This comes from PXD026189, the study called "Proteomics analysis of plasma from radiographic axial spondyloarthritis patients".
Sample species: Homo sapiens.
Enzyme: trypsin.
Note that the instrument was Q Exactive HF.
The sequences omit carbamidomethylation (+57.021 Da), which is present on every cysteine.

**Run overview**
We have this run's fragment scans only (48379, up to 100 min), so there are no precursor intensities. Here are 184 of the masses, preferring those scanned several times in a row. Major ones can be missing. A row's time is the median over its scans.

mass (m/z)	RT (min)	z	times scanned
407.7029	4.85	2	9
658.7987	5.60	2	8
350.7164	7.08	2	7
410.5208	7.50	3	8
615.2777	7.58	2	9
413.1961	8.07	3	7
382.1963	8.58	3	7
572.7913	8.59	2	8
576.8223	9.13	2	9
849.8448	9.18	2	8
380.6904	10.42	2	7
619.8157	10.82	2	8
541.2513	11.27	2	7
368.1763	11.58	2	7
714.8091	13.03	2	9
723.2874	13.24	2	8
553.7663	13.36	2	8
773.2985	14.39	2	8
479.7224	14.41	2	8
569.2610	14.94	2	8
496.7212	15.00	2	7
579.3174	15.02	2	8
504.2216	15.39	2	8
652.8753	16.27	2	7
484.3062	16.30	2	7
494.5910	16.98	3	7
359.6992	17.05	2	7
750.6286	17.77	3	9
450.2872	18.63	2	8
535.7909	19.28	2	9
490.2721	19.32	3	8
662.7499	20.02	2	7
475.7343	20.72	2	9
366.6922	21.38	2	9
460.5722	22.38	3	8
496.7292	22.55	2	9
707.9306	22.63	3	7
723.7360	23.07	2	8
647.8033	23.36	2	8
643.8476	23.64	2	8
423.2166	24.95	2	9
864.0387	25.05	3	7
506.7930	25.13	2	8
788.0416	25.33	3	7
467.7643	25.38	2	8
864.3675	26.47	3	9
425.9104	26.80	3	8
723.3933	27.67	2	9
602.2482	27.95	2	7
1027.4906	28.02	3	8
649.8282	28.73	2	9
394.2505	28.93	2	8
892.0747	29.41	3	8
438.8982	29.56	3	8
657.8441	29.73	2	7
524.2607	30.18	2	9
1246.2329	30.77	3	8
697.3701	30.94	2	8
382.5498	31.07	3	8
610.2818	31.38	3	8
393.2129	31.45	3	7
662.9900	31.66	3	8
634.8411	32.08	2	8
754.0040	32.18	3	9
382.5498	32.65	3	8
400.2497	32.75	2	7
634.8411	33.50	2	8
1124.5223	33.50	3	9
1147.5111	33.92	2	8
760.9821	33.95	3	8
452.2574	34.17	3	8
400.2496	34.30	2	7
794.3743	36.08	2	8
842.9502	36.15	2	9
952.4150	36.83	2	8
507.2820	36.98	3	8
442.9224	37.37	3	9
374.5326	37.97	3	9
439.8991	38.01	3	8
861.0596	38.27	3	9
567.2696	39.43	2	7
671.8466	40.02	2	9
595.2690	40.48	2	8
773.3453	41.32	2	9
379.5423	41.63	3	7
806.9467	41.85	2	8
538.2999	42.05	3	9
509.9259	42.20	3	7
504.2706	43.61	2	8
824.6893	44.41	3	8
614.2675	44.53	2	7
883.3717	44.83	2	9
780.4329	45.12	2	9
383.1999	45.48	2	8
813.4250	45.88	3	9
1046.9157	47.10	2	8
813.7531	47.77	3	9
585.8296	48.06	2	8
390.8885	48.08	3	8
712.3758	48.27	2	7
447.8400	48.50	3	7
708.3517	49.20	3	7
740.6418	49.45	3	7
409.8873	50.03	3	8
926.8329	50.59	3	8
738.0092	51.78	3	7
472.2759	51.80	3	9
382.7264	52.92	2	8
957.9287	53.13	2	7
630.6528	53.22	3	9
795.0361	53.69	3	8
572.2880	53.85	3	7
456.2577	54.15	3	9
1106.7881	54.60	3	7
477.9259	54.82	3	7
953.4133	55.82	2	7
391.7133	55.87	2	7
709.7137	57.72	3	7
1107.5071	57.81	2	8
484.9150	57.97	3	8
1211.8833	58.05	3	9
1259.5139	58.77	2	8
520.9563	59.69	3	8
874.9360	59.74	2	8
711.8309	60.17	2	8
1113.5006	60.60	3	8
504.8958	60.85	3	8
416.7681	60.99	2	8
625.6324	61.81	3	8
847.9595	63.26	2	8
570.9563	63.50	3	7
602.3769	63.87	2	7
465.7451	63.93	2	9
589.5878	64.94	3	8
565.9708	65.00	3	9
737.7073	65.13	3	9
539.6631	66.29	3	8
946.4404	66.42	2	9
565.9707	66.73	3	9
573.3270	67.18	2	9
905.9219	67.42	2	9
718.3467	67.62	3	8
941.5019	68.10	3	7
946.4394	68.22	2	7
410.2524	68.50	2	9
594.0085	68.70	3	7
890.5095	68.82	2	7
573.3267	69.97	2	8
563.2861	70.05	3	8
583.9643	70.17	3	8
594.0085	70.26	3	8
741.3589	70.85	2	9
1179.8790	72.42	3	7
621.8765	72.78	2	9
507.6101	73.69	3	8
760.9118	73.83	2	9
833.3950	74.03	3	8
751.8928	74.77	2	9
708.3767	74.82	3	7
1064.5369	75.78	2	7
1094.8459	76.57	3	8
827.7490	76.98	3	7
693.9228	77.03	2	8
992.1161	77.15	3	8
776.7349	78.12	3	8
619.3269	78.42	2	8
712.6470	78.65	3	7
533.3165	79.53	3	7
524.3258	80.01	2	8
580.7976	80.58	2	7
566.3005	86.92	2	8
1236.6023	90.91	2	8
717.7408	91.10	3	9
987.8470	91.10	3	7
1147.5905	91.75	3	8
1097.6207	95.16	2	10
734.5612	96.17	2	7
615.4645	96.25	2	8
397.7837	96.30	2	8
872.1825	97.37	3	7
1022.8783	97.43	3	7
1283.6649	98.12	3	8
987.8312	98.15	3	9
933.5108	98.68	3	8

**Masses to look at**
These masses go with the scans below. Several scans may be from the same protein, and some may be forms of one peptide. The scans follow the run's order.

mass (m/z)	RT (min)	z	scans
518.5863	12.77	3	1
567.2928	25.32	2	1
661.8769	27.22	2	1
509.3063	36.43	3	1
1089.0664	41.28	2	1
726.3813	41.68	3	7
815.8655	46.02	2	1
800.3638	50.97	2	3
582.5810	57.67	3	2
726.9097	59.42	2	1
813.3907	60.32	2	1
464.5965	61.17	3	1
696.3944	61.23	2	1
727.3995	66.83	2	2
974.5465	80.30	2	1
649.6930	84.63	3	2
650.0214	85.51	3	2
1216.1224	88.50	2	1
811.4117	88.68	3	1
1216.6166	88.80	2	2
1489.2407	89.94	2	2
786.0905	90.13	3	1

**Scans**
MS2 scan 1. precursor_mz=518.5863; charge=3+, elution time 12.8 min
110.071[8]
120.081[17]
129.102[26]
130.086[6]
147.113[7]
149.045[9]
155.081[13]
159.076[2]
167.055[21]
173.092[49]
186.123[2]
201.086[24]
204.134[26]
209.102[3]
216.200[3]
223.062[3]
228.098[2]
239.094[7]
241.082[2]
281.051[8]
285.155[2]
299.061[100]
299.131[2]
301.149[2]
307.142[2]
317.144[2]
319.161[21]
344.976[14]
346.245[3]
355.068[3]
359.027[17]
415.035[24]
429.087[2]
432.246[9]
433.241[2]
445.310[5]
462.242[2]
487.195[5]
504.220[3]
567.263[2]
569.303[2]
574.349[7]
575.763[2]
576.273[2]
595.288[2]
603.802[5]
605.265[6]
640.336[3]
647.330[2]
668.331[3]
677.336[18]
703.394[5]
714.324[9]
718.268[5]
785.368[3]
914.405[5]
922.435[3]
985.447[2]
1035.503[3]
First choice: AEFTGRHDAHLN[Deamidated]GK
Probability: 0.99
Source protein: Apolipoprotein B-100 (APOB, P04114)
Matched peaks: immonium H at 110.07, immonium F at 120.08, y(1)-H2O at 129.10, y(1)-NH3 at 130.09, y(1) at 147.11, a(2) at 173.09, y(2)-H2O at 186.12, b(2) at 201.09, y(2) at 204.13, y(5)++ at 285.16, y(3)-H2O at 301.15, y(3) at 319.16, y(4) at 432.25, int(FTGR) at 462.24, y(5) at 569.30, y(11)-NH3++ at 595.29, y(11)++ at 603.80, y(6) at 640.34, y(12)-H2O++ at 668.33, y(12)++ at 677.34, b(8) at 914.41, b(9) at 985.45

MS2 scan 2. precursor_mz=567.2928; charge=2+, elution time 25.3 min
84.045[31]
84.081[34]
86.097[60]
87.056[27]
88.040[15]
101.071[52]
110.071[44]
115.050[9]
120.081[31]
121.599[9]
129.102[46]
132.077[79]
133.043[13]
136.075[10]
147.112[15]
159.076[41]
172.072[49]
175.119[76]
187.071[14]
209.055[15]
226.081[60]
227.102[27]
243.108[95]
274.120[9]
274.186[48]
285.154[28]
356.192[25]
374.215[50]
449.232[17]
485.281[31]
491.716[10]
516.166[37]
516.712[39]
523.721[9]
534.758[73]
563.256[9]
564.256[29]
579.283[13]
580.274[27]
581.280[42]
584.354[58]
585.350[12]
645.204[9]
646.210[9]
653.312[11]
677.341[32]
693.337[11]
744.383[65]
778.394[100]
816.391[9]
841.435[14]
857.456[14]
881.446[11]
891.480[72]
First choice: NQLTLDSNTK
Probability: 0.99
Source protein: Apolipoprotein B-100 (APOB, P04114)
Matched peaks: immonium Q-NH3 at 84.05, immonium K-NH3 at 84.08, immonium L/I at 86.10, a(1) at 87.06, immonium D at 88.04, immonium Q at 101.07, y(1)-H2O at 129.10, y(1) at 147.11, b(2)-NH3 at 226.08, b(2) at 243.11, y(5)-NH3++ at 274.12, b(3) at 356.19, y(4) at 449.23, y(5) at 564.26, y(6) at 677.34, y(7) at 778.39, y(8) at 891.48

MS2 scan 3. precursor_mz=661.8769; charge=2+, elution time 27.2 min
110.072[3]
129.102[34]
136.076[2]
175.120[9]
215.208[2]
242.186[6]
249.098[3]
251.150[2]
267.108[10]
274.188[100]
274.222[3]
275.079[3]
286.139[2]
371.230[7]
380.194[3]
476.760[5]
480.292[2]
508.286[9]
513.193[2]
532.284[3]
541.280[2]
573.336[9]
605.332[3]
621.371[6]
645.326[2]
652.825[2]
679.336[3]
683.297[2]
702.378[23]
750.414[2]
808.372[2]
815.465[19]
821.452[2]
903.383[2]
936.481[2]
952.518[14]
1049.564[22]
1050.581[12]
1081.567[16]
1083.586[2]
First choice: LKQ[Deamidated]HIEAIDVR
Probability: 0.99
Source protein: Apolipoprotein B-100 (APOB, P04114)
Matched peaks: immonium H at 110.07, y(1) at 175.12, b(2) at 242.19, int(HI) at 251.15, int(Q[Deamidated]H) at 267.11, y(2) at 274.19, b(3) at 371.23, int(Q[Deamidated]HI) at 380.19, y(8)++ at 476.76, a(4) at 480.29, b(4) at 508.29, y(9)-H2O++ at 532.28, y(9)++ at 541.28, y(5) at 573.34, y(10)++ at 605.33, b(5) at 621.37, y(6) at 702.38, b(6) at 750.41, y(7) at 815.47, b(7) at 821.45, y(8) at 952.52, b(9) at 1049.56, y(9) at 1081.57

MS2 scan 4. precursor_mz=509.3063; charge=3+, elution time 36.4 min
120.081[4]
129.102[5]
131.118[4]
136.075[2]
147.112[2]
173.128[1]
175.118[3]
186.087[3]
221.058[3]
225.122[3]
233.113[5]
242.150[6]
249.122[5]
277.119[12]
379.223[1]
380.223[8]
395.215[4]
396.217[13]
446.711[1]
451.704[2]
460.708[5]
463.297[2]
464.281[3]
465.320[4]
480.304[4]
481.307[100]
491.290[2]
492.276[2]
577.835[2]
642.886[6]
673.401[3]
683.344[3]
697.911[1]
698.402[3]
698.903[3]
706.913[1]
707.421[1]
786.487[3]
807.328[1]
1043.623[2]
First choice: IQIQEKLQQ[Deamidated]LKR
Probability: 0.75
Runners-up: IQIQEKLQ[Deamidated]QLKR, 0.15
Source protein: Apolipoprotein B-100 (APOB, P04114)
Matched peaks under the best match: y(1) at 175.12, b(2)-NH3 at 225.12, b(2) at 242.15, b(8)++ at 491.29, y(9)-NH3++ at 577.84, y(10)++ at 642.89, y(5) at 673.40, y(11)-H2O++ at 697.91, y(11)-NH3++ at 698.40, y(11)-NH3++ M+1 at 698.90, y(11)++ at 706.91, y(6) at 786.49, y(8) at 1043.62

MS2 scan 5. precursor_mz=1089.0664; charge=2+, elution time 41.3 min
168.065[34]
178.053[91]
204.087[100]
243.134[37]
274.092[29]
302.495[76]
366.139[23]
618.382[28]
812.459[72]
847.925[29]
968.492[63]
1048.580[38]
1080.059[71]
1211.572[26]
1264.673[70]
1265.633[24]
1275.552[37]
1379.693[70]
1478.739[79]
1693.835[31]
First choice: LEIQSQVDSQ[Deamidated]HVGHSVLTAK
Probability: 0.85
Source protein: Apolipoprotein B-100 (APOB, P04114)
Matched peaks: b(2) at 243.13, y(6) at 618.38, y(8) at 812.46, y(10) at 1048.58, precursor-H2O++ at 1080.06, y(12) at 1264.67, y(13) at 1379.69, y(14) at 1478.74, y(16) at 1693.84

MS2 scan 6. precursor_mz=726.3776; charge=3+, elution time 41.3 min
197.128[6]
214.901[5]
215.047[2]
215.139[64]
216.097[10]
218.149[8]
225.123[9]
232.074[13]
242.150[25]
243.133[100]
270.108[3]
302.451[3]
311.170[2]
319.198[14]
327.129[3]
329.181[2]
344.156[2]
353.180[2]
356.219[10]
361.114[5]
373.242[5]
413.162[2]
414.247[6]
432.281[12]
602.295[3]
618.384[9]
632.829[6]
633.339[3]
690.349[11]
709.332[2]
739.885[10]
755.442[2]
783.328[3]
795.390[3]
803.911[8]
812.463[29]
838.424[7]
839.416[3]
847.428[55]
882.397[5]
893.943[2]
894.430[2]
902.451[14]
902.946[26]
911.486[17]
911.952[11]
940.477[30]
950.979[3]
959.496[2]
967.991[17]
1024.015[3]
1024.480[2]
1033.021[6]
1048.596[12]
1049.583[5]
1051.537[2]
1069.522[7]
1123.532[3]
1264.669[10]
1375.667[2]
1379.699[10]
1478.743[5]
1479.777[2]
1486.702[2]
Same neutral mass as scan 5, in a different charge state and at about the same time. The peaks in common include that scan's b(2), y(6), y(8), y(10), y(12), y(13) and y(14).
First choice: LEIQSQVDSQ[Deamidated]HVGHSVLTAK
Probability: 0.95
Source protein: Apolipoprotein B-100 (APOB, P04114)
Matched peaks: a(2) at 215.14, int(QS) at 216.10, y(2) at 218.15, b(2)-H2O at 225.12, int(IQ) at 242.15, b(2) at 243.13, int(IQS-H2O) at 311.17, y(3) at 319.20, int(IQS) at 329.18, int(QSQ) at 344.16, b(3) at 356.22, y(4) at 432.28, y(6) at 618.38, y(12)++ at 632.83, y(13)++ at 690.35, y(14)++ at 739.89, y(7) at 755.44, y(15)-NH3++ at 795.39, y(15)++ at 803.91, y(8) at 812.46, y(16)-H2O++ at 838.42, y(16)++ at 847.43, y(17)-H2O++ at 902.45, y(17)-NH3++ at 902.95, y(18)-NH3++ at 959.50, y(18)++ at 967.99, y(19)-NH3++ at 1024.02, y(10) at 1048.60, y(12) at 1264.67, y(13) at 1379.70, y(14) at 1478.74

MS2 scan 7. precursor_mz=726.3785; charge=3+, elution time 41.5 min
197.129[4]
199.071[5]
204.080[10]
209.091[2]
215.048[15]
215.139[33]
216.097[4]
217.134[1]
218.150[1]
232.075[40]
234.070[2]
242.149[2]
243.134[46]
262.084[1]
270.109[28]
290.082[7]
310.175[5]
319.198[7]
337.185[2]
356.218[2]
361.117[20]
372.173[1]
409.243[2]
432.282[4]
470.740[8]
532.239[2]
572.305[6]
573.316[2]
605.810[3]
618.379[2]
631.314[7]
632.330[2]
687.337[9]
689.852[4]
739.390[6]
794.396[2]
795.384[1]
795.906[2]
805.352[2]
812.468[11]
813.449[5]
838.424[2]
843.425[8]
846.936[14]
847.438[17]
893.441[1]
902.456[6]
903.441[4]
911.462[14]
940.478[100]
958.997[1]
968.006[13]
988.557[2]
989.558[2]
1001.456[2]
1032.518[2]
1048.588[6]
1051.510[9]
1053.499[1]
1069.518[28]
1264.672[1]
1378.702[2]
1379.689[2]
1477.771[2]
Same precursor as scan 6 and at about the same time. A modification may sit on another residue here, which would move the fragments between the two sites. The peaks in common include that scan's b(3), y(2), y(3), y(4), y(6), y(8), y(10) and y(18)++.
First choice: LEIQ[Deamidated]SQVDSQHVGHSVLTAK
Probability: 0.80
Runners-up: LEIQSQ[Deamidated]VDSQHVGHSVLTAK, 0.15
Source protein: Apolipoprotein B-100 (APOB, P04114)
Matched peaks under the best match: a(2) at 215.14, y(2) at 218.15, b(2) at 243.13, y(3) at 319.20, b(3) at 356.22, int(EIQ[Deamidated]) at 372.17, y(4) at 432.28, y(6) at 618.38, y(13)++ at 689.85, y(14)++ at 739.39, y(8) at 812.47, y(16)-NH3++ at 838.42, y(16)++ at 846.94, y(16)++ M+1 at 847.44, y(17)-H2O++ at 902.46, y(17)++ at 911.46, y(18)-H2O++ at 959.00, y(18)++ at 968.01, y(19)++ at 1032.52, y(10) at 1048.59, y(13) at 1378.70, y(14) at 1477.77

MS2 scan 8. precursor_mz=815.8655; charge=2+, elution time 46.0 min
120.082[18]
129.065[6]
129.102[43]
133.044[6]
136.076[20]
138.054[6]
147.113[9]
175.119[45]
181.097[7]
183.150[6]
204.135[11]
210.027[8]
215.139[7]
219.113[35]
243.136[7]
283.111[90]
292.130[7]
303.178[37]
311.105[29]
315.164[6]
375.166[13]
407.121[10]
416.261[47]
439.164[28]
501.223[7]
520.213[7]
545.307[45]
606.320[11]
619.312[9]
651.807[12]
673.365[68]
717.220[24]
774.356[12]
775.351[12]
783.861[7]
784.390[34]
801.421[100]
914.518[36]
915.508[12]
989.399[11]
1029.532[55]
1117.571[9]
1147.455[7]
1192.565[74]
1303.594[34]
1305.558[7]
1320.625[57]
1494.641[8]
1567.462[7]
First choice: M[Oxidation]YQM[Dioxidation]DIQQELQR
Probability: 0.90
Source protein: Apolipoprotein B-100 (APOB, P04114)
Matched peaks: immonium Y at 136.08, y(1) at 175.12, int(EL-CO) at 215.14, int(EL) at 243.14, a(2) at 283.11, int(YQ) at 292.13, y(2) at 303.18, b(2) at 311.11, b(3)-CH4SO at 375.17, int(QM[Dioxidation]D) at 407.12, y(3) at 416.26, b(3) at 439.16, y(4) at 545.31, y(10)-H2O++ at 651.81, y(5) at 673.37, b(5) at 717.22, precursor-CH4SO++ at 783.86, y(6)-NH3 at 784.39, y(6) at 801.42, y(7) at 914.52, y(8) at 1029.53, y(9) at 1192.57, y(10)-NH3 at 1303.59, y(10) at 1320.63

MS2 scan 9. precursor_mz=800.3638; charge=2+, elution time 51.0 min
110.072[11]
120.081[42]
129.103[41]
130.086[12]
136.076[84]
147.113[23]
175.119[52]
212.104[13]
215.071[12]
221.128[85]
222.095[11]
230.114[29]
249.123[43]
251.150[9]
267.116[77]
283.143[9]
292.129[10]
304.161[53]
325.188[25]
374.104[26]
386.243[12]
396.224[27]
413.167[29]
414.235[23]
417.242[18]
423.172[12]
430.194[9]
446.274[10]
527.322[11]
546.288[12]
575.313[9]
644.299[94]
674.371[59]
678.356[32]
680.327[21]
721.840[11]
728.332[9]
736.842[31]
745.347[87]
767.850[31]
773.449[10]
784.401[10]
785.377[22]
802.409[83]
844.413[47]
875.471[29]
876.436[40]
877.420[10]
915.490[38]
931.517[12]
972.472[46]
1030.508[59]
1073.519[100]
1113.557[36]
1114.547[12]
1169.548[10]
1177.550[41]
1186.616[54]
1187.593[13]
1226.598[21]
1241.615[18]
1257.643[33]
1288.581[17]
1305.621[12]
First choice: MYQM[Oxidation]DIQQELQ[Deamidated]R
Probability: 0.99
Source protein: Apolipoprotein B-100 (APOB, P04114)
Matched peaks: immonium Y at 136.08, y(1) at 175.12, a(2) at 267.12, y(2) at 304.16, y(3) at 417.24, b(3) at 423.17, y(4) at 546.29, y(10)-H2O++ at 644.30, y(6)-H2O at 784.40, y(6)-NH3 at 785.38, y(6) at 802.41, y(7) at 915.49, y(8) at 1030.51, y(9)-CH4SO at 1113.56, y(9) at 1177.55, y(10)-CH4SO at 1241.62, y(10)-NH3 at 1288.58, y(10) at 1305.62

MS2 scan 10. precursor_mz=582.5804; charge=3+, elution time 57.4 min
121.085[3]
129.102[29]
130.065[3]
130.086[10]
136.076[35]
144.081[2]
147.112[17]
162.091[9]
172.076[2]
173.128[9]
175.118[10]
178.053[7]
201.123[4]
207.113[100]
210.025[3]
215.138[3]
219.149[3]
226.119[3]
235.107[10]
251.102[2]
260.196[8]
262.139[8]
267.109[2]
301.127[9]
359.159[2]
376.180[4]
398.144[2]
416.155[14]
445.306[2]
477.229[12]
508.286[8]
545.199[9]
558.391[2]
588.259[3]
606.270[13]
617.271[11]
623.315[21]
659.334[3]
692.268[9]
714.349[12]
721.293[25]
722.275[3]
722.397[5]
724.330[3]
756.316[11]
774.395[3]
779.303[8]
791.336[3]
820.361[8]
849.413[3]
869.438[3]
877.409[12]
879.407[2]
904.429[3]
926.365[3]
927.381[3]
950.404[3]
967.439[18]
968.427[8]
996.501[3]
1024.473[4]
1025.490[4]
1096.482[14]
First choice: SFDYHQ[Deamidated]FVDETNDK
Probability: 0.98
Source protein: Apolipoprotein B-100 (APOB, P04114)
Matched peaks: y(1)-H2O at 129.10, y(1)-NH3 at 130.09, immonium Y at 136.08, y(1) at 147.11, a(2) at 207.11, b(2) at 235.11, y(2) at 262.14, int(HQ[Deamidated]) at 267.11, int(YH) at 301.13, y(3)-NH3 at 359.16, y(3) at 376.18, int(DYH) at 416.16, y(4) at 477.23, int(DYHQ[Deamidated]) at 545.20, y(5)-H2O at 588.26, y(5) at 606.27, y(10)++ at 617.27, y(6) at 721.29, y(12)++ at 756.32, b(6) at 779.30, y(7) at 820.36, b(7) at 926.37, y(8)-NH3 at 950.40, y(8) at 967.44, y(9) at 1096.48

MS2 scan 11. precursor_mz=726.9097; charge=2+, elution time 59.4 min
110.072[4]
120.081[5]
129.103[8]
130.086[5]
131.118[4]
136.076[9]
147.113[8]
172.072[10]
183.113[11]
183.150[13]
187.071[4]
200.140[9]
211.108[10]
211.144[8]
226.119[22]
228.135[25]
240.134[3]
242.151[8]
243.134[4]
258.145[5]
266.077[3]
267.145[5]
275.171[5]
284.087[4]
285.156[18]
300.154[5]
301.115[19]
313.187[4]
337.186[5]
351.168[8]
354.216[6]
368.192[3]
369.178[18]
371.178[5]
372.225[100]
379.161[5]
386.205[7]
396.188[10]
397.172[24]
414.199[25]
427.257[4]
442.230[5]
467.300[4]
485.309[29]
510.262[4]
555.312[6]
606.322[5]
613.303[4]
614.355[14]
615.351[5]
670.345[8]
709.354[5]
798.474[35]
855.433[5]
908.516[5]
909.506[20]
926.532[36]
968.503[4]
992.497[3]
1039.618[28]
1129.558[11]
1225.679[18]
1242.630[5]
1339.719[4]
First choice: LNGEIQALELPQK
Probability: 0.99
Source protein: Apolipoprotein B-100 (APOB, P04114)
Matched peaks: y(1)-H2O at 129.10, y(1)-NH3 at 130.09, y(1) at 147.11, int(NG) at 172.07, int(LP-CO) at 183.15, int(GE) at 187.07, a(2) at 200.14, b(2)-NH3 at 211.11, int(LP) at 211.14, int(PQ) at 226.12, b(2) at 228.14, int(IQ) at 242.15, int(EI) at 243.13, y(2)-NH3 at 258.15, b(3)-H2O at 267.15, y(2) at 275.17, b(3) at 285.16, int(GEI) at 300.15, int(NGE) at 301.12, int(IQA) at 313.19, y(3)-H2O at 354.22, y(3) at 372.23, a(4) at 386.21, b(4)-H2O at 396.19, b(4)-NH3 at 397.17, b(4) at 414.20, int(ALEL) at 427.26, int(EIQA) at 442.23, y(4)-H2O at 467.30, y(4) at 485.31, b(5)-NH3 at 510.26, y(5) at 614.36, b(7)-NH3 at 709.35, y(7) at 798.47, y(8)-H2O at 908.52, y(8)-NH3 at 909.51, y(8) at 926.53, b(9) at 968.50, y(9) at 1039.62, y(11) at 1225.68, y(12) at 1339.72

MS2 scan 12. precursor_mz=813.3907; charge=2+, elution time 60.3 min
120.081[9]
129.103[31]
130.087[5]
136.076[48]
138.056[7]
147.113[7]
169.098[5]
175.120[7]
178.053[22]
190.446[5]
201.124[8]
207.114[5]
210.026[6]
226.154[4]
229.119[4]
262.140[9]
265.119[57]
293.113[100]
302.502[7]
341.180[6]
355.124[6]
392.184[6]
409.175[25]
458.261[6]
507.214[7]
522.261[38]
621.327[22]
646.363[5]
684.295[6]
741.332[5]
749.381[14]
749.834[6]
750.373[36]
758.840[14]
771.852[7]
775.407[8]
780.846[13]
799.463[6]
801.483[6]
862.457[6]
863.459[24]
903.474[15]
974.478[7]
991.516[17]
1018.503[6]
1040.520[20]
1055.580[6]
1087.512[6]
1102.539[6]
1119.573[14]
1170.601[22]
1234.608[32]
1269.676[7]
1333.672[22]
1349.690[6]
First choice: YEVDQQIQ[Deamidated]VLM[Oxidation]DK
Probability: 0.98
Source protein: Apolipoprotein B-100 (APOB, P04114)
Matched peaks: y(1)-H2O at 129.10, y(1)-NH3 at 130.09, immonium Y at 136.08, y(1) at 147.11, int(EV-CO) at 201.12, int(EV) at 229.12, y(2) at 262.14, a(2) at 265.12, b(2) at 293.11, b(3) at 392.18, y(3) at 409.18, y(4)-CH4SO at 458.26, b(4) at 507.21, y(4) at 522.26, y(5) at 621.33, y(6) at 750.37, y(7)-CH4SO at 799.46, y(7) at 863.46, y(8)-NH3 at 974.48, y(8) at 991.52, y(9)-CH4SO at 1055.58, b(9)-NH3 at 1087.51, y(9)-NH3 at 1102.54, y(9) at 1119.57, y(10)-CH4SO at 1170.60, y(10) at 1234.61, y(11)-CH4SO at 1269.68, y(11) at 1333.67

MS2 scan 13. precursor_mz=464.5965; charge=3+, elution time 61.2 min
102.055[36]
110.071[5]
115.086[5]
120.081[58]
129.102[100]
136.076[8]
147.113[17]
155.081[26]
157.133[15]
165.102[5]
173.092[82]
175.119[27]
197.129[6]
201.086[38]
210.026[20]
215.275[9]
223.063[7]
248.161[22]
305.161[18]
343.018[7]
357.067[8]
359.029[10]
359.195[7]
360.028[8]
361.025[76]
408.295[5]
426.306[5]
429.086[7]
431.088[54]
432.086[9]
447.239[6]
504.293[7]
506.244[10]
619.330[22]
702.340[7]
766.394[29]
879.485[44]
First choice: AEALKLFLEETK
Probability: 0.99
Source protein: Apolipoprotein B-100 (APOB, P04114)
Matched peaks: immonium E at 102.06, immonium F at 120.08, y(1)-H2O at 129.10, y(1) at 147.11, a(2) at 173.09, b(2) at 201.09, y(2) at 248.16, y(3)-H2O at 359.20, int(ALKL) at 426.31, y(8)++ at 504.29, y(4) at 506.24, y(5) at 619.33, y(6) at 766.39, y(7) at 879.49

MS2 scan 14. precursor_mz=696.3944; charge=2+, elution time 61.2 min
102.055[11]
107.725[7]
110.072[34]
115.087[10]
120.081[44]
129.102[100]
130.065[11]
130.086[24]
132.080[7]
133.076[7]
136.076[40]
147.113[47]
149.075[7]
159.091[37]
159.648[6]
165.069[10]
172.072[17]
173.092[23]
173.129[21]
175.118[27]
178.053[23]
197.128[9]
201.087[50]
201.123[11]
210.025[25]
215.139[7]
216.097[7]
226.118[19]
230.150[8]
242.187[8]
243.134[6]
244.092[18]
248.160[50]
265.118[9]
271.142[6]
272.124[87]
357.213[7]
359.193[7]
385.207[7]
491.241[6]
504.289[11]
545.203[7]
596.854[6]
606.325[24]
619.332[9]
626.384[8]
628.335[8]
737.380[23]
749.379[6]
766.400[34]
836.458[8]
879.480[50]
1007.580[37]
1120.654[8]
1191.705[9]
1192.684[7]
Same neutral mass as scan 13, at another charge and at about the same time. Recurring here: that scan's b(2), y(1), y(2), y(5), y(6), y(7) and y(8)++.
First choice: AEALKLFLEETK
Probability: 0.99
Source protein: Apolipoprotein B-100 (APOB, P04114)
Matched peaks: immonium E at 102.06, immonium F at 120.08, y(1)-H2O at 129.10, y(1)-NH3 at 130.09, y(1) at 147.11, a(2) at 173.09, b(2) at 201.09, int(LE-CO) at 215.14, y(2)-H2O at 230.15, int(LK) at 242.19, int(LE) at 243.13, y(2) at 248.16, b(3) at 272.12, a(4) at 357.21, y(3)-H2O at 359.19, b(4) at 385.21, y(8)++ at 504.29, y(5) at 619.33, b(6) at 626.38, y(6)-NH3 at 749.38, y(6) at 766.40, y(7) at 879.48, y(8) at 1007.58, y(9) at 1120.65, y(10) at 1191.71

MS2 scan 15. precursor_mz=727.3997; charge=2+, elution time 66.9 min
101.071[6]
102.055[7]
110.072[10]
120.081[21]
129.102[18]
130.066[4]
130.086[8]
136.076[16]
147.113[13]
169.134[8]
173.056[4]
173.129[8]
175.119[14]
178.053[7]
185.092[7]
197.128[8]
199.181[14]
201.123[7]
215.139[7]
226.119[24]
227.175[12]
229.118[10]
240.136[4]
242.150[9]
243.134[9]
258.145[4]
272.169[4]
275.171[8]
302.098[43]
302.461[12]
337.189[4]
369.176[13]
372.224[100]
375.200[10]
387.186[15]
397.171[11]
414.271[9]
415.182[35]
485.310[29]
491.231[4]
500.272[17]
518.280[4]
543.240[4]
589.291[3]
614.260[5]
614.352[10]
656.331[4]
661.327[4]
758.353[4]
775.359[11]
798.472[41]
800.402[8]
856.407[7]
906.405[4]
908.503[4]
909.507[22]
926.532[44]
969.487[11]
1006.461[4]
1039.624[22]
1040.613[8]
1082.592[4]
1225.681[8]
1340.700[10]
Against scan 11, the neutral mass is about 0.98 Da heavier. Recurring here: scan 11's y(2), y(3), y(4), y(5), y(7), y(8), y(9) and y(11). Shifted by that mass: that scan's b(2) to 229.12, b(4) to 415.18, b(9) to 969.49, y(12) to 1340.70.
First choice: LN[Deamidated]GEIQALELPQK
Probability: 0.99
Source protein: Apolipoprotein B-100 (APOB, P04114)
Matched peaks: immonium Q at 101.07, immonium E at 102.06, y(1)-H2O at 129.10, y(1)-NH3 at 130.09, y(1) at 147.11, int(N[Deamidated]G) at 173.06, a(2) at 201.12, int(EI-CO) at 215.14, int(PQ) at 226.12, b(2) at 229.12, int(IQ) at 242.15, int(EI) at 243.13, a(3) at 258.15, y(2) at 275.17, int(N[Deamidated]GE) at 302.10, y(3) at 372.22, a(4) at 387.19, b(4)-H2O at 397.17, b(4) at 415.18, y(4) at 485.31, y(5) at 614.35, b(6) at 656.33, y(7) at 798.47, y(8)-NH3 at 909.51, y(8) at 926.53, b(9) at 969.49, y(9) at 1039.62, y(11) at 1225.68, y(12) at 1340.70

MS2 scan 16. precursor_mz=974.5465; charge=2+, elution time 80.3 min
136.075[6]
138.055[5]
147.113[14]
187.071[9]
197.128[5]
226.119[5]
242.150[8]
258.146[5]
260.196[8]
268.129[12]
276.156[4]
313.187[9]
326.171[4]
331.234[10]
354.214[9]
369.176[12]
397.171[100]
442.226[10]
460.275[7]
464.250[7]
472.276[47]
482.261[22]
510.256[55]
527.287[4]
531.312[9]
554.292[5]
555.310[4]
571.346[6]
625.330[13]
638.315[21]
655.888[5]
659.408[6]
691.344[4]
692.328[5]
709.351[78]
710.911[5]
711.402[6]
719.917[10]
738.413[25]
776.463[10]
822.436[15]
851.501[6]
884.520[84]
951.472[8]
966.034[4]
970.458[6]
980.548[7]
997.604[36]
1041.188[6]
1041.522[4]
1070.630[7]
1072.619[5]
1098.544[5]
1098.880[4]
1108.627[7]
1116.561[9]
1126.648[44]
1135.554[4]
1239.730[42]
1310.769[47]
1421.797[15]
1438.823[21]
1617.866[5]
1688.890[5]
First choice: LN[Ammonia-loss]GEIQALELPQKAEALK
Probability: 0.70
Source protein: Apolipoprotein B-100 (APOB, P04114), if the peptide is right
Matched peaks: y(1) at 147.11, int(GE) at 187.07, int(PQ) at 226.12, int(IQ) at 242.15, y(2) at 260.20, b(3) at 268.13, int(IQA) at 313.19, y(3) at 331.23, int(PQK) at 354.21, a(4) at 369.18, b(4) at 397.17, y(4) at 460.28, a(5) at 482.26, b(5) at 510.26, y(5) at 531.31, int(PQKAE) at 554.29, y(10)-NH3++ at 555.31, int(PQKAEA) at 625.33, b(6) at 638.32, y(12)++ at 655.89, y(6) at 659.41, b(7)-H2O at 691.34, b(7)-NH3 at 692.33, b(7) at 709.35, y(13)-H2O++ at 710.91, y(13)-NH3++ at 711.40, y(13)++ at 719.92, y(14)++ at 776.46, b(8) at 822.44, y(8) at 884.52, b(9) at 951.47, precursor-NH3++ at 966.03, y(9) at 997.60, y(10)-H2O at 1108.63, y(10) at 1126.65, y(11) at 1239.73, y(12) at 1310.77, y(13)-NH3 at 1421.80, y(13) at 1438.82, b(16) at 1688.89

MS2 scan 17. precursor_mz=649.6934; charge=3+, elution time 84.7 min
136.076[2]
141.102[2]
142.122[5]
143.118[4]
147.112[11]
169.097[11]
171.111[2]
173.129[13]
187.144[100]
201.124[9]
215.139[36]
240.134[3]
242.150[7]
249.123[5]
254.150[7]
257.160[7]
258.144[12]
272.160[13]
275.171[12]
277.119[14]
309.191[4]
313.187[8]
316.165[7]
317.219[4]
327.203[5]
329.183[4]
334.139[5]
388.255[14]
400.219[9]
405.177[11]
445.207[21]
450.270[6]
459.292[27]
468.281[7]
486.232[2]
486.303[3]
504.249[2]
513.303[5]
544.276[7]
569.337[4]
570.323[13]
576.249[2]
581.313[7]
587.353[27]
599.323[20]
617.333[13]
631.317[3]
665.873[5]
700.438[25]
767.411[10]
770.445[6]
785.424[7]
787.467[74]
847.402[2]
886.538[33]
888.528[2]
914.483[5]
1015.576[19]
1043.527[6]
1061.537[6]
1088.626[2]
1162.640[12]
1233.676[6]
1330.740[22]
First choice: TILGTMPAFEVSLQALQK
Probability: 0.98
Source protein: Apolipoprotein B-100 (APOB, P04114)
Matched peaks: int(PA-CO) at 141.10, int(LG-CO) at 143.12, y(1) at 147.11, int(PA) at 169.10, int(LG) at 171.11, int(SL-CO) at 173.13, a(2) at 187.14, int(SL) at 201.12, b(2) at 215.14, int(LQ) at 242.15, int(FE-CO) at 249.12, int(LGT-H2O) at 254.15, y(2)-H2O at 257.16, y(2)-NH3 at 258.14, int(LGT) at 272.16, y(2) at 275.17, int(FE) at 277.12, int(LQA) at 313.19, int(PAF) at 316.17, int(SLQ) at 329.18, y(3) at 388.26, int(SLQA) at 400.22, int(PAFE) at 445.21, y(4) at 459.29, b(5)-H2O at 468.28, int(PAFEV) at 544.28, y(5)-NH3 at 570.32, y(5) at 587.35, b(6)-H2O at 599.32, b(6) at 617.33, y(12)++ at 665.87, y(6) at 700.44, b(8)-H2O at 767.41, y(7)-NH3 at 770.45, b(8) at 785.42, y(7) at 787.47, y(8) at 886.54, b(9)-H2O at 914.48, y(9) at 1015.58, b(10)-H2O at 1043.53, b(10) at 1061.54, y(10) at 1162.64, y(11) at 1233.68, y(12) at 1330.74

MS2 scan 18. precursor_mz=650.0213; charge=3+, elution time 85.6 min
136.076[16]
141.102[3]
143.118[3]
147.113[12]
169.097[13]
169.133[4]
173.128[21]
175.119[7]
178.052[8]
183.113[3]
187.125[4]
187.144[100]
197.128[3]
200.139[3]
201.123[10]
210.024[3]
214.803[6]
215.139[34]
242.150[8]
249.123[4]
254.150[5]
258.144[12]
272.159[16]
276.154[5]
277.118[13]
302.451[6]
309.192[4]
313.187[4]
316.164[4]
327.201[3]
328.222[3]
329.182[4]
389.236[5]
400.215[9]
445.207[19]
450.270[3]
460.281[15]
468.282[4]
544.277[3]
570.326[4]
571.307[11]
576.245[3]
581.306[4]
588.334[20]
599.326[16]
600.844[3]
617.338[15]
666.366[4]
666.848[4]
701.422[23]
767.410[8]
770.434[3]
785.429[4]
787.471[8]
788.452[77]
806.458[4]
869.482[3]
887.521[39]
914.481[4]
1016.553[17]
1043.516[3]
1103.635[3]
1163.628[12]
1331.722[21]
Against scan 17, this peptide measures about 0.98 Da heavier. Shared peaks include that scan's b(2), b(6), b(8) and y(1). Moved by the same mass: scan 17's y(2) to 276.15, y(3) to 389.24, y(4) to 460.28, y(5) to 588.33, y(6) to 701.42.
First choice: TILGTMPAFEVSLQALQ[Deamidated]K
Probability: 0.99
Source protein: Apolipoprotein B-100 (APOB, P04114)
Matched peaks: int(PA-CO) at 141.10, y(1) at 147.11, int(PA) at 169.10, int(SL-CO) at 173.13, int(SL-H2O) at 183.11, a(2) at 187.14, b(2)-H2O at 197.13, int(SL) at 201.12, b(2) at 215.14, int(LQ) at 242.15, int(FE-CO) at 249.12, int(LGT-H2O) at 254.15, y(2)-H2O at 258.14, int(LGT) at 272.16, y(2) at 276.15, int(FE) at 277.12, int(LQA) at 313.19, int(PAF) at 316.16, b(3) at 328.22, int(SLQ) at 329.18, y(3) at 389.24, int(PAFE) at 445.21, y(4) at 460.28, b(5)-H2O at 468.28, int(PAFEV) at 544.28, y(5)-NH3 at 571.31, y(5) at 588.33, b(6)-H2O at 599.33, b(6) at 617.34, y(12)++ at 666.37, y(6) at 701.42, b(8)-H2O at 767.41, y(7)-H2O at 770.43, b(8) at 785.43, y(7) at 788.45, y(8) at 887.52, b(9)-H2O at 914.48, y(9) at 1016.55, b(10)-H2O at 1043.52, y(10) at 1163.63, y(12) at 1331.72

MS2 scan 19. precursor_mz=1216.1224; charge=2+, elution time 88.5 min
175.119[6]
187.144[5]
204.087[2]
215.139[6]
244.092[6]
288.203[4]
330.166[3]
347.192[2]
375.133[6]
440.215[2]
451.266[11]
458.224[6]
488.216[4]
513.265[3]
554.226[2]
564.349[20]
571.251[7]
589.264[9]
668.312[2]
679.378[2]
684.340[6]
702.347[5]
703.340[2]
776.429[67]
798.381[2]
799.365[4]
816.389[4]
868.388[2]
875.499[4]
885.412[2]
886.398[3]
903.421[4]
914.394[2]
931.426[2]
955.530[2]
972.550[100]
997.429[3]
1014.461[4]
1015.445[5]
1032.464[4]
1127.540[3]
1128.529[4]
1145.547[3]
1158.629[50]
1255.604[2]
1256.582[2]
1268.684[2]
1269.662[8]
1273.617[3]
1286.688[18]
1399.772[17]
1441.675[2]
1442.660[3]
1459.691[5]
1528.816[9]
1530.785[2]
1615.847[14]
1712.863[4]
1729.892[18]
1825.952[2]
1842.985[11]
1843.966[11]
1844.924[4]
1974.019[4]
First choice: TIDQMLNSELQWPVPDIYLR
Probability: 0.99
Source protein: Apolipoprotein B-100 (APOB, P04114)
Matched peaks: y(1) at 175.12, a(2) at 187.14, b(2) at 215.14, int(DQ) at 244.09, y(2) at 288.20, b(3) at 330.17, int(DQM) at 375.13, b(4)-H2O at 440.22, y(3) at 451.27, b(4) at 458.22, int(IDQM) at 488.22, y(4) at 564.35, b(5)-H2O at 571.25, b(5) at 589.26, y(5) at 679.38, b(6)-H2O at 684.34, b(6) at 702.35, y(6) at 776.43, b(7)-H2O at 798.38, b(7)-NH3 at 799.37, b(7) at 816.39, y(7) at 875.50, b(8)-H2O at 885.41, b(8)-NH3 at 886.40, b(8) at 903.42, y(8)-NH3 at 955.53, y(8) at 972.55, b(9)-H2O at 1014.46, b(9)-NH3 at 1015.45, b(9) at 1032.46, b(10)-H2O at 1127.54, b(10)-NH3 at 1128.53, b(10) at 1145.55, y(9) at 1158.63, b(11)-H2O at 1255.60, b(11)-NH3 at 1256.58, y(10)-H2O at 1268.68, y(10)-NH3 at 1269.66, b(11) at 1273.62, y(10) at 1286.69, y(11) at 1399.77, b(12)-H2O at 1441.68, b(12)-NH3 at 1442.66, b(12) at 1459.69, y(12) at 1528.82, y(13) at 1615.85, y(14)-NH3 at 1712.86, y(14) at 1729.89, y(15)-NH3 at 1825.95, y(15) at 1842.99, y(16) at 1974.02

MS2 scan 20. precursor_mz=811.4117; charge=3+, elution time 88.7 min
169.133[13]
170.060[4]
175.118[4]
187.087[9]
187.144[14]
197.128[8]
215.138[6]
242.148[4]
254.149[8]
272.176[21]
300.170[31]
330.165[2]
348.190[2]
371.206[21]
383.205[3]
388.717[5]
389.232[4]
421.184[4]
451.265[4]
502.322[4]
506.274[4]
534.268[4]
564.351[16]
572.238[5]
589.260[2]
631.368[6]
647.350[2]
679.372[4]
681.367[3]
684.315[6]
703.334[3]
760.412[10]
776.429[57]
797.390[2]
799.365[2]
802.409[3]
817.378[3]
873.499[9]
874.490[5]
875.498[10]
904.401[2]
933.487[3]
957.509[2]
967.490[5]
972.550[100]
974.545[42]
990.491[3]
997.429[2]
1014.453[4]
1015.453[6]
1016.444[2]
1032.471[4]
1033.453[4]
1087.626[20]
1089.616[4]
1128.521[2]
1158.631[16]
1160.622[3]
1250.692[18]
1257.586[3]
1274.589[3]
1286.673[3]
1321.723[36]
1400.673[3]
Relative to scan 19, the neutral mass is about 0.98 Da heavier. The peaks in common include scan 19's y(3), y(4), y(5), y(6), y(7), y(8), y(9) and y(10). Shifted by that mass: scan 19's b(6) to 703.33, b(7) to 817.38, b(8) to 904.40, b(9) to 1033.45, b(11) to 1274.59.
First choice: TIDQ[Deamidated]MLNSELQWPVPDIYLR
Probability: 0.50
Runners-up: TIDQMLN[Deamidated]SELQWPVPDIYLR, 0.40
Source protein: Apolipoprotein B-100 (APOB, P04114)
Matched peaks under the best match: y(1) at 175.12, a(2) at 187.14, b(2)-H2O at 197.13, b(2) at 215.14, int(LQ) at 242.15, b(3) at 330.17, int(WPV) at 383.21, y(6)++ at 388.72, y(3) at 451.27, y(4) at 564.35, b(5)-H2O at 572.24, y(5) at 679.37, b(6) at 703.33, y(6) at 776.43, b(7)-H2O at 799.37, b(7) at 817.38, y(7) at 875.50, b(8) at 904.40, y(8) at 972.55, b(9)-H2O at 1015.45, b(9) at 1033.45, b(10)-H2O at 1128.52, y(9) at 1158.63, b(11) at 1274.59, y(10) at 1286.67

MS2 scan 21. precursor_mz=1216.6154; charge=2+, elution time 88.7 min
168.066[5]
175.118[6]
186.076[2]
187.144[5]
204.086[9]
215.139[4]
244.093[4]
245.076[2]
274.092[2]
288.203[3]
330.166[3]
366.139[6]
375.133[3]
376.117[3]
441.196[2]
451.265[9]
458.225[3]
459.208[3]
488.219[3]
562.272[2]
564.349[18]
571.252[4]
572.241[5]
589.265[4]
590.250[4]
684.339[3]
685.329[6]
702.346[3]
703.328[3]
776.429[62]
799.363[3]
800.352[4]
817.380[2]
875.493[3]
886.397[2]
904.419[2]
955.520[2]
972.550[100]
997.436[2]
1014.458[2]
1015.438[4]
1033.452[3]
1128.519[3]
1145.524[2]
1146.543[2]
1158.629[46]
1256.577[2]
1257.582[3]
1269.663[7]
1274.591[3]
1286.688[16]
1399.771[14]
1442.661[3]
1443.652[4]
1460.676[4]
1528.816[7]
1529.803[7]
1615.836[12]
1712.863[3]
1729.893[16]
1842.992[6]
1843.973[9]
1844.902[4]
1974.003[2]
Compared with scan 19, this peptide measures about 0.99 Da heavier. The peaks in common include scan 19's y(9), y(10), y(11), y(12), y(13), y(14), y(15) and y(16). Shifted by that mass: scan 19's b(4) to 459.21, b(5) to 590.25, b(6) to 703.33, b(7) to 817.38, b(9) to 1033.45.
First choice: TIDQ[Deamidated]MLNSELQWPVPDIYLR
Probability: 0.95
Source protein: Apolipoprotein B-100 (APOB, P04114)
Matched peaks: y(1) at 175.12, a(2) at 187.14, b(2) at 215.14, int(DQ[Deamidated]) at 245.08, y(2) at 288.20, b(3) at 330.17, int(DQ[Deamidated]M) at 376.12, b(4)-H2O at 441.20, y(3) at 451.27, int(SELQ) at 458.23, b(4) at 459.21, int(Q[Deamidated]MLN) at 488.22, y(4) at 564.35, b(5)-H2O at 572.24, b(5) at 590.25, b(6)-H2O at 685.33, b(6) at 703.33, y(6) at 776.43, b(7)-H2O at 799.36, b(7)-NH3 at 800.35, b(7) at 817.38, y(7) at 875.49, b(8)-H2O at 886.40, y(8)-NH3 at 955.52, y(8) at 972.55, b(9)-H2O at 1015.44, b(9) at 1033.45, b(10)-H2O at 1128.52, b(10) at 1146.54, y(9) at 1158.63, b(11)-H2O at 1256.58, b(11)-H2O M+1 at 1257.58, y(10)-NH3 at 1269.66, b(11) at 1274.59, y(10) at 1286.69, y(11) at 1399.77, b(12)-H2O at 1442.66, b(12)-NH3 at 1443.65, b(12) at 1460.68, y(12) at 1528.82, y(13) at 1615.84, y(14)-NH3 at 1712.86, y(14) at 1729.89, y(15) at 1842.99, y(16) at 1974.00

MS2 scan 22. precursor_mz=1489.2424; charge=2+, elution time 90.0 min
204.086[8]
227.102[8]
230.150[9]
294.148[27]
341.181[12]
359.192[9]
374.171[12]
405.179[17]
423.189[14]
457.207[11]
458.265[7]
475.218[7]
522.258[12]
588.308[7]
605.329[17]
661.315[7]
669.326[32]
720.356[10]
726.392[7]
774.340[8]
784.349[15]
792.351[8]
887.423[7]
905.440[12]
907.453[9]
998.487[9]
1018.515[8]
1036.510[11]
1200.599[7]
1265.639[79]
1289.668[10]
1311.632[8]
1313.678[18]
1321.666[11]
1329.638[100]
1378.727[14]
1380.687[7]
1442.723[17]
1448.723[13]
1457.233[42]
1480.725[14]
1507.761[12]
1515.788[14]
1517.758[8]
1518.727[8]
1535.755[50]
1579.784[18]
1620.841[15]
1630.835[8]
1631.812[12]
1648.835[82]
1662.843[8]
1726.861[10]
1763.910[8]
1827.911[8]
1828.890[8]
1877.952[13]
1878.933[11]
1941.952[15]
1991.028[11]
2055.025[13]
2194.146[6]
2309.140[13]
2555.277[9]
First choice: FSTPEFTILNTFHIPSFTIDFVEM[Oxidation]K
Probability: 0.99
Source protein: Apolipoprotein B-100 (APOB, P04114)
Matched peaks: int(PE) at 227.10, y(2)-CH4SO at 230.15, y(2) at 294.15, y(3)-CH4SO at 359.19, int(PEF) at 374.17, y(3)-H2O at 405.18, y(3) at 423.19, int(TPEF) at 475.22, y(4) at 522.26, y(5)-CH4SO at 605.33, int(PSFTID) at 661.32, y(5) at 669.33, y(6)-CH4SO at 720.36, y(6) at 784.35, b(7)-H2O at 792.35, b(8)-H2O at 905.44, y(8) at 998.49, b(9)-H2O at 1018.52, y(11)-CH4SO at 1265.64, y(22)-CH4SO++ at 1289.67, y(11)-H2O at 1311.63, y(22)++ at 1321.67, y(11) at 1329.64, y(12)-CH4SO at 1378.73, b(12)-H2O at 1380.69, y(12) at 1442.72, precursor-CH4SO++ at 1457.23, precursor-NH3++ at 1480.73, a(13) at 1507.76, y(13)-CH4SO at 1515.79, b(13)-H2O at 1517.76, b(13)-NH3 at 1518.73, b(13) at 1535.76, y(13) at 1579.78, a(14) at 1620.84, b(14)-H2O at 1630.84, b(14)-NH3 at 1631.81, b(14) at 1648.84, y(14)-CH4SO at 1662.84, y(14) at 1726.86, y(15)-CH4SO at 1763.91, y(15) at 1827.91, y(16)-CH4SO at 1877.95, y(16) at 1941.95, y(17)-CH4SO at 1991.03, y(17) at 2055.03, b(19) at 2194.15, b(20) at 2309.14, b(22) at 2555.28

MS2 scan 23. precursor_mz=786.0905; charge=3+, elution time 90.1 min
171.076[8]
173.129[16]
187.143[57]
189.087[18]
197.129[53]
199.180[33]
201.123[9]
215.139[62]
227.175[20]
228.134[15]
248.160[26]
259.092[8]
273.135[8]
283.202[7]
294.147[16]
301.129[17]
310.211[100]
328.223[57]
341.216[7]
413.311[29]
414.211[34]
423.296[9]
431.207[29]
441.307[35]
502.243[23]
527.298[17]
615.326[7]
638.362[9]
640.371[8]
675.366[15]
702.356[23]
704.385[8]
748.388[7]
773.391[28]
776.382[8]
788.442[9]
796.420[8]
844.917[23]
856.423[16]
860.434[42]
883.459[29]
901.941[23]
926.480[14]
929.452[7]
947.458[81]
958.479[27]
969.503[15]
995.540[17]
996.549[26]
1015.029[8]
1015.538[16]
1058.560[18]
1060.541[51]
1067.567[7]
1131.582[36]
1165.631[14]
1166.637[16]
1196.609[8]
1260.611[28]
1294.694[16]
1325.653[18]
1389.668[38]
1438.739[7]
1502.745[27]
First choice: ITLIINWLQ[Deamidated]EALSSASLAHM[Oxidation]K
Probability: 0.99
Source protein: Apolipoprotein B-100 (APOB, P04114)
Matched peaks: int(LS-CO) at 173.13, a(2) at 187.14, b(2)-H2O at 197.13, int(LI-CO) at 199.18, int(LS) at 201.12, b(2) at 215.14, int(LI) at 227.18, int(IN) at 228.13, int(Q[Deamidated]E) at 259.09, int(NW-CO) at 273.14, y(2) at 294.15, int(NW) at 301.13, b(3)-H2O at 310.21, b(3) at 328.22, int(IIN) at 341.22, a(4) at 413.31, int(INW) at 414.21, b(4)-H2O at 423.30, y(3) at 431.21, b(4) at 441.31, y(4) at 502.24, int(IINW) at 527.30, y(5) at 615.33, y(6)-CH4SO at 638.36, y(6) at 702.36, y(7) at 773.39, y(15)++ at 844.92, y(8) at 860.43, y(9)-CH4SO at 883.46, y(16)++ at 901.94, y(17)-CH4SO++ at 926.48, y(9)-H2O at 929.45, y(9) at 947.46, y(17)++ at 958.48, y(10)-CH4SO at 996.55, y(18)++ at 1015.03, y(18)++ M+1 at 1015.54, y(10) at 1060.54, y(11) at 1131.58, y(12) at 1260.61, y(13) at 1389.67, y(14) at 1502.75

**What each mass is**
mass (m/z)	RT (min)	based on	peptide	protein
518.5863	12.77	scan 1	AEFTGRHDAHLN[Deamidated]GK	APOB
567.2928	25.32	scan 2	NQLTLDSNTK	APOB
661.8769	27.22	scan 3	LKQ[Deamidated]HIEAIDVR	APOB
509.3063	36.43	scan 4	IQIQEKLQQ[Deamidated]LKR (site uncertain)	APOB
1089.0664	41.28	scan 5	LEIQSQVDSQ[Deamidated]HVGHSVLTAK	APOB
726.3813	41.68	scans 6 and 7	LEIQSQVDSQ[Deamidated]HVGHSVLTAK	APOB
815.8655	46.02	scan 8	M[Oxidation]YQM[Dioxidation]DIQQELQR	APOB
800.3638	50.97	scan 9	MYQM[Oxidation]DIQQELQ[Deamidated]R	APOB
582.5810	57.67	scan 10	SFDYHQ[Deamidated]FVDETNDK	APOB
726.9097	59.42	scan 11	LNGEIQALELPQK	APOB
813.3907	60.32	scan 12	YEVDQQIQ[Deamidated]VLM[Oxidation]DK	APOB
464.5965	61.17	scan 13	AEALKLFLEETK	APOB
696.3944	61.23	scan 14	AEALKLFLEETK	APOB
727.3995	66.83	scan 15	LN[Deamidated]GEIQALELPQK	APOB
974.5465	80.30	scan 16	LN[Ammonia-loss]GEIQALELPQKAEALK (uncertain)	APOB, if the peptide is right
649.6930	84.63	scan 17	TILGTMPAFEVSLQALQK	APOB
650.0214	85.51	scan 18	TILGTMPAFEVSLQALQ[Deamidated]K	APOB
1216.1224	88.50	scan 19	TIDQMLNSELQWPVPDIYLR	APOB
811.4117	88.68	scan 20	TIDQ[Deamidated]MLNSELQWPVPDIYLR (site uncertain)	APOB
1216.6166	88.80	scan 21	TIDQ[Deamidated]MLNSELQWPVPDIYLR	APOB
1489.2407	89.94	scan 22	FSTPEFTILNTFHIPSFTIDFVEM[Oxidation]K	APOB
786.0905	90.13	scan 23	ITLIINWLQ[Deamidated]EALSSASLAHM[Oxidation]K	APOB

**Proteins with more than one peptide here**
- Scans 1, 2, 3, 4, 5, 6, 7, 8, 9, 10, 11, 12, 13, 14, 15, 17, 18, 19, 20, 21, 22 and 23: 14 peptides of Apolipoprotein B-100 (APOB, P04114). These scans cover residues 2260-2271, 2285-2295, 2348-2360, 2429-2442, 2450-2474, 2489-2509, 2523-2534, 2592-2609, 2645-2669, 2675-2694, 2879-2888, 2986-3005 and 3015-3028 of its 4563 residues. Scan 16 may belong here too.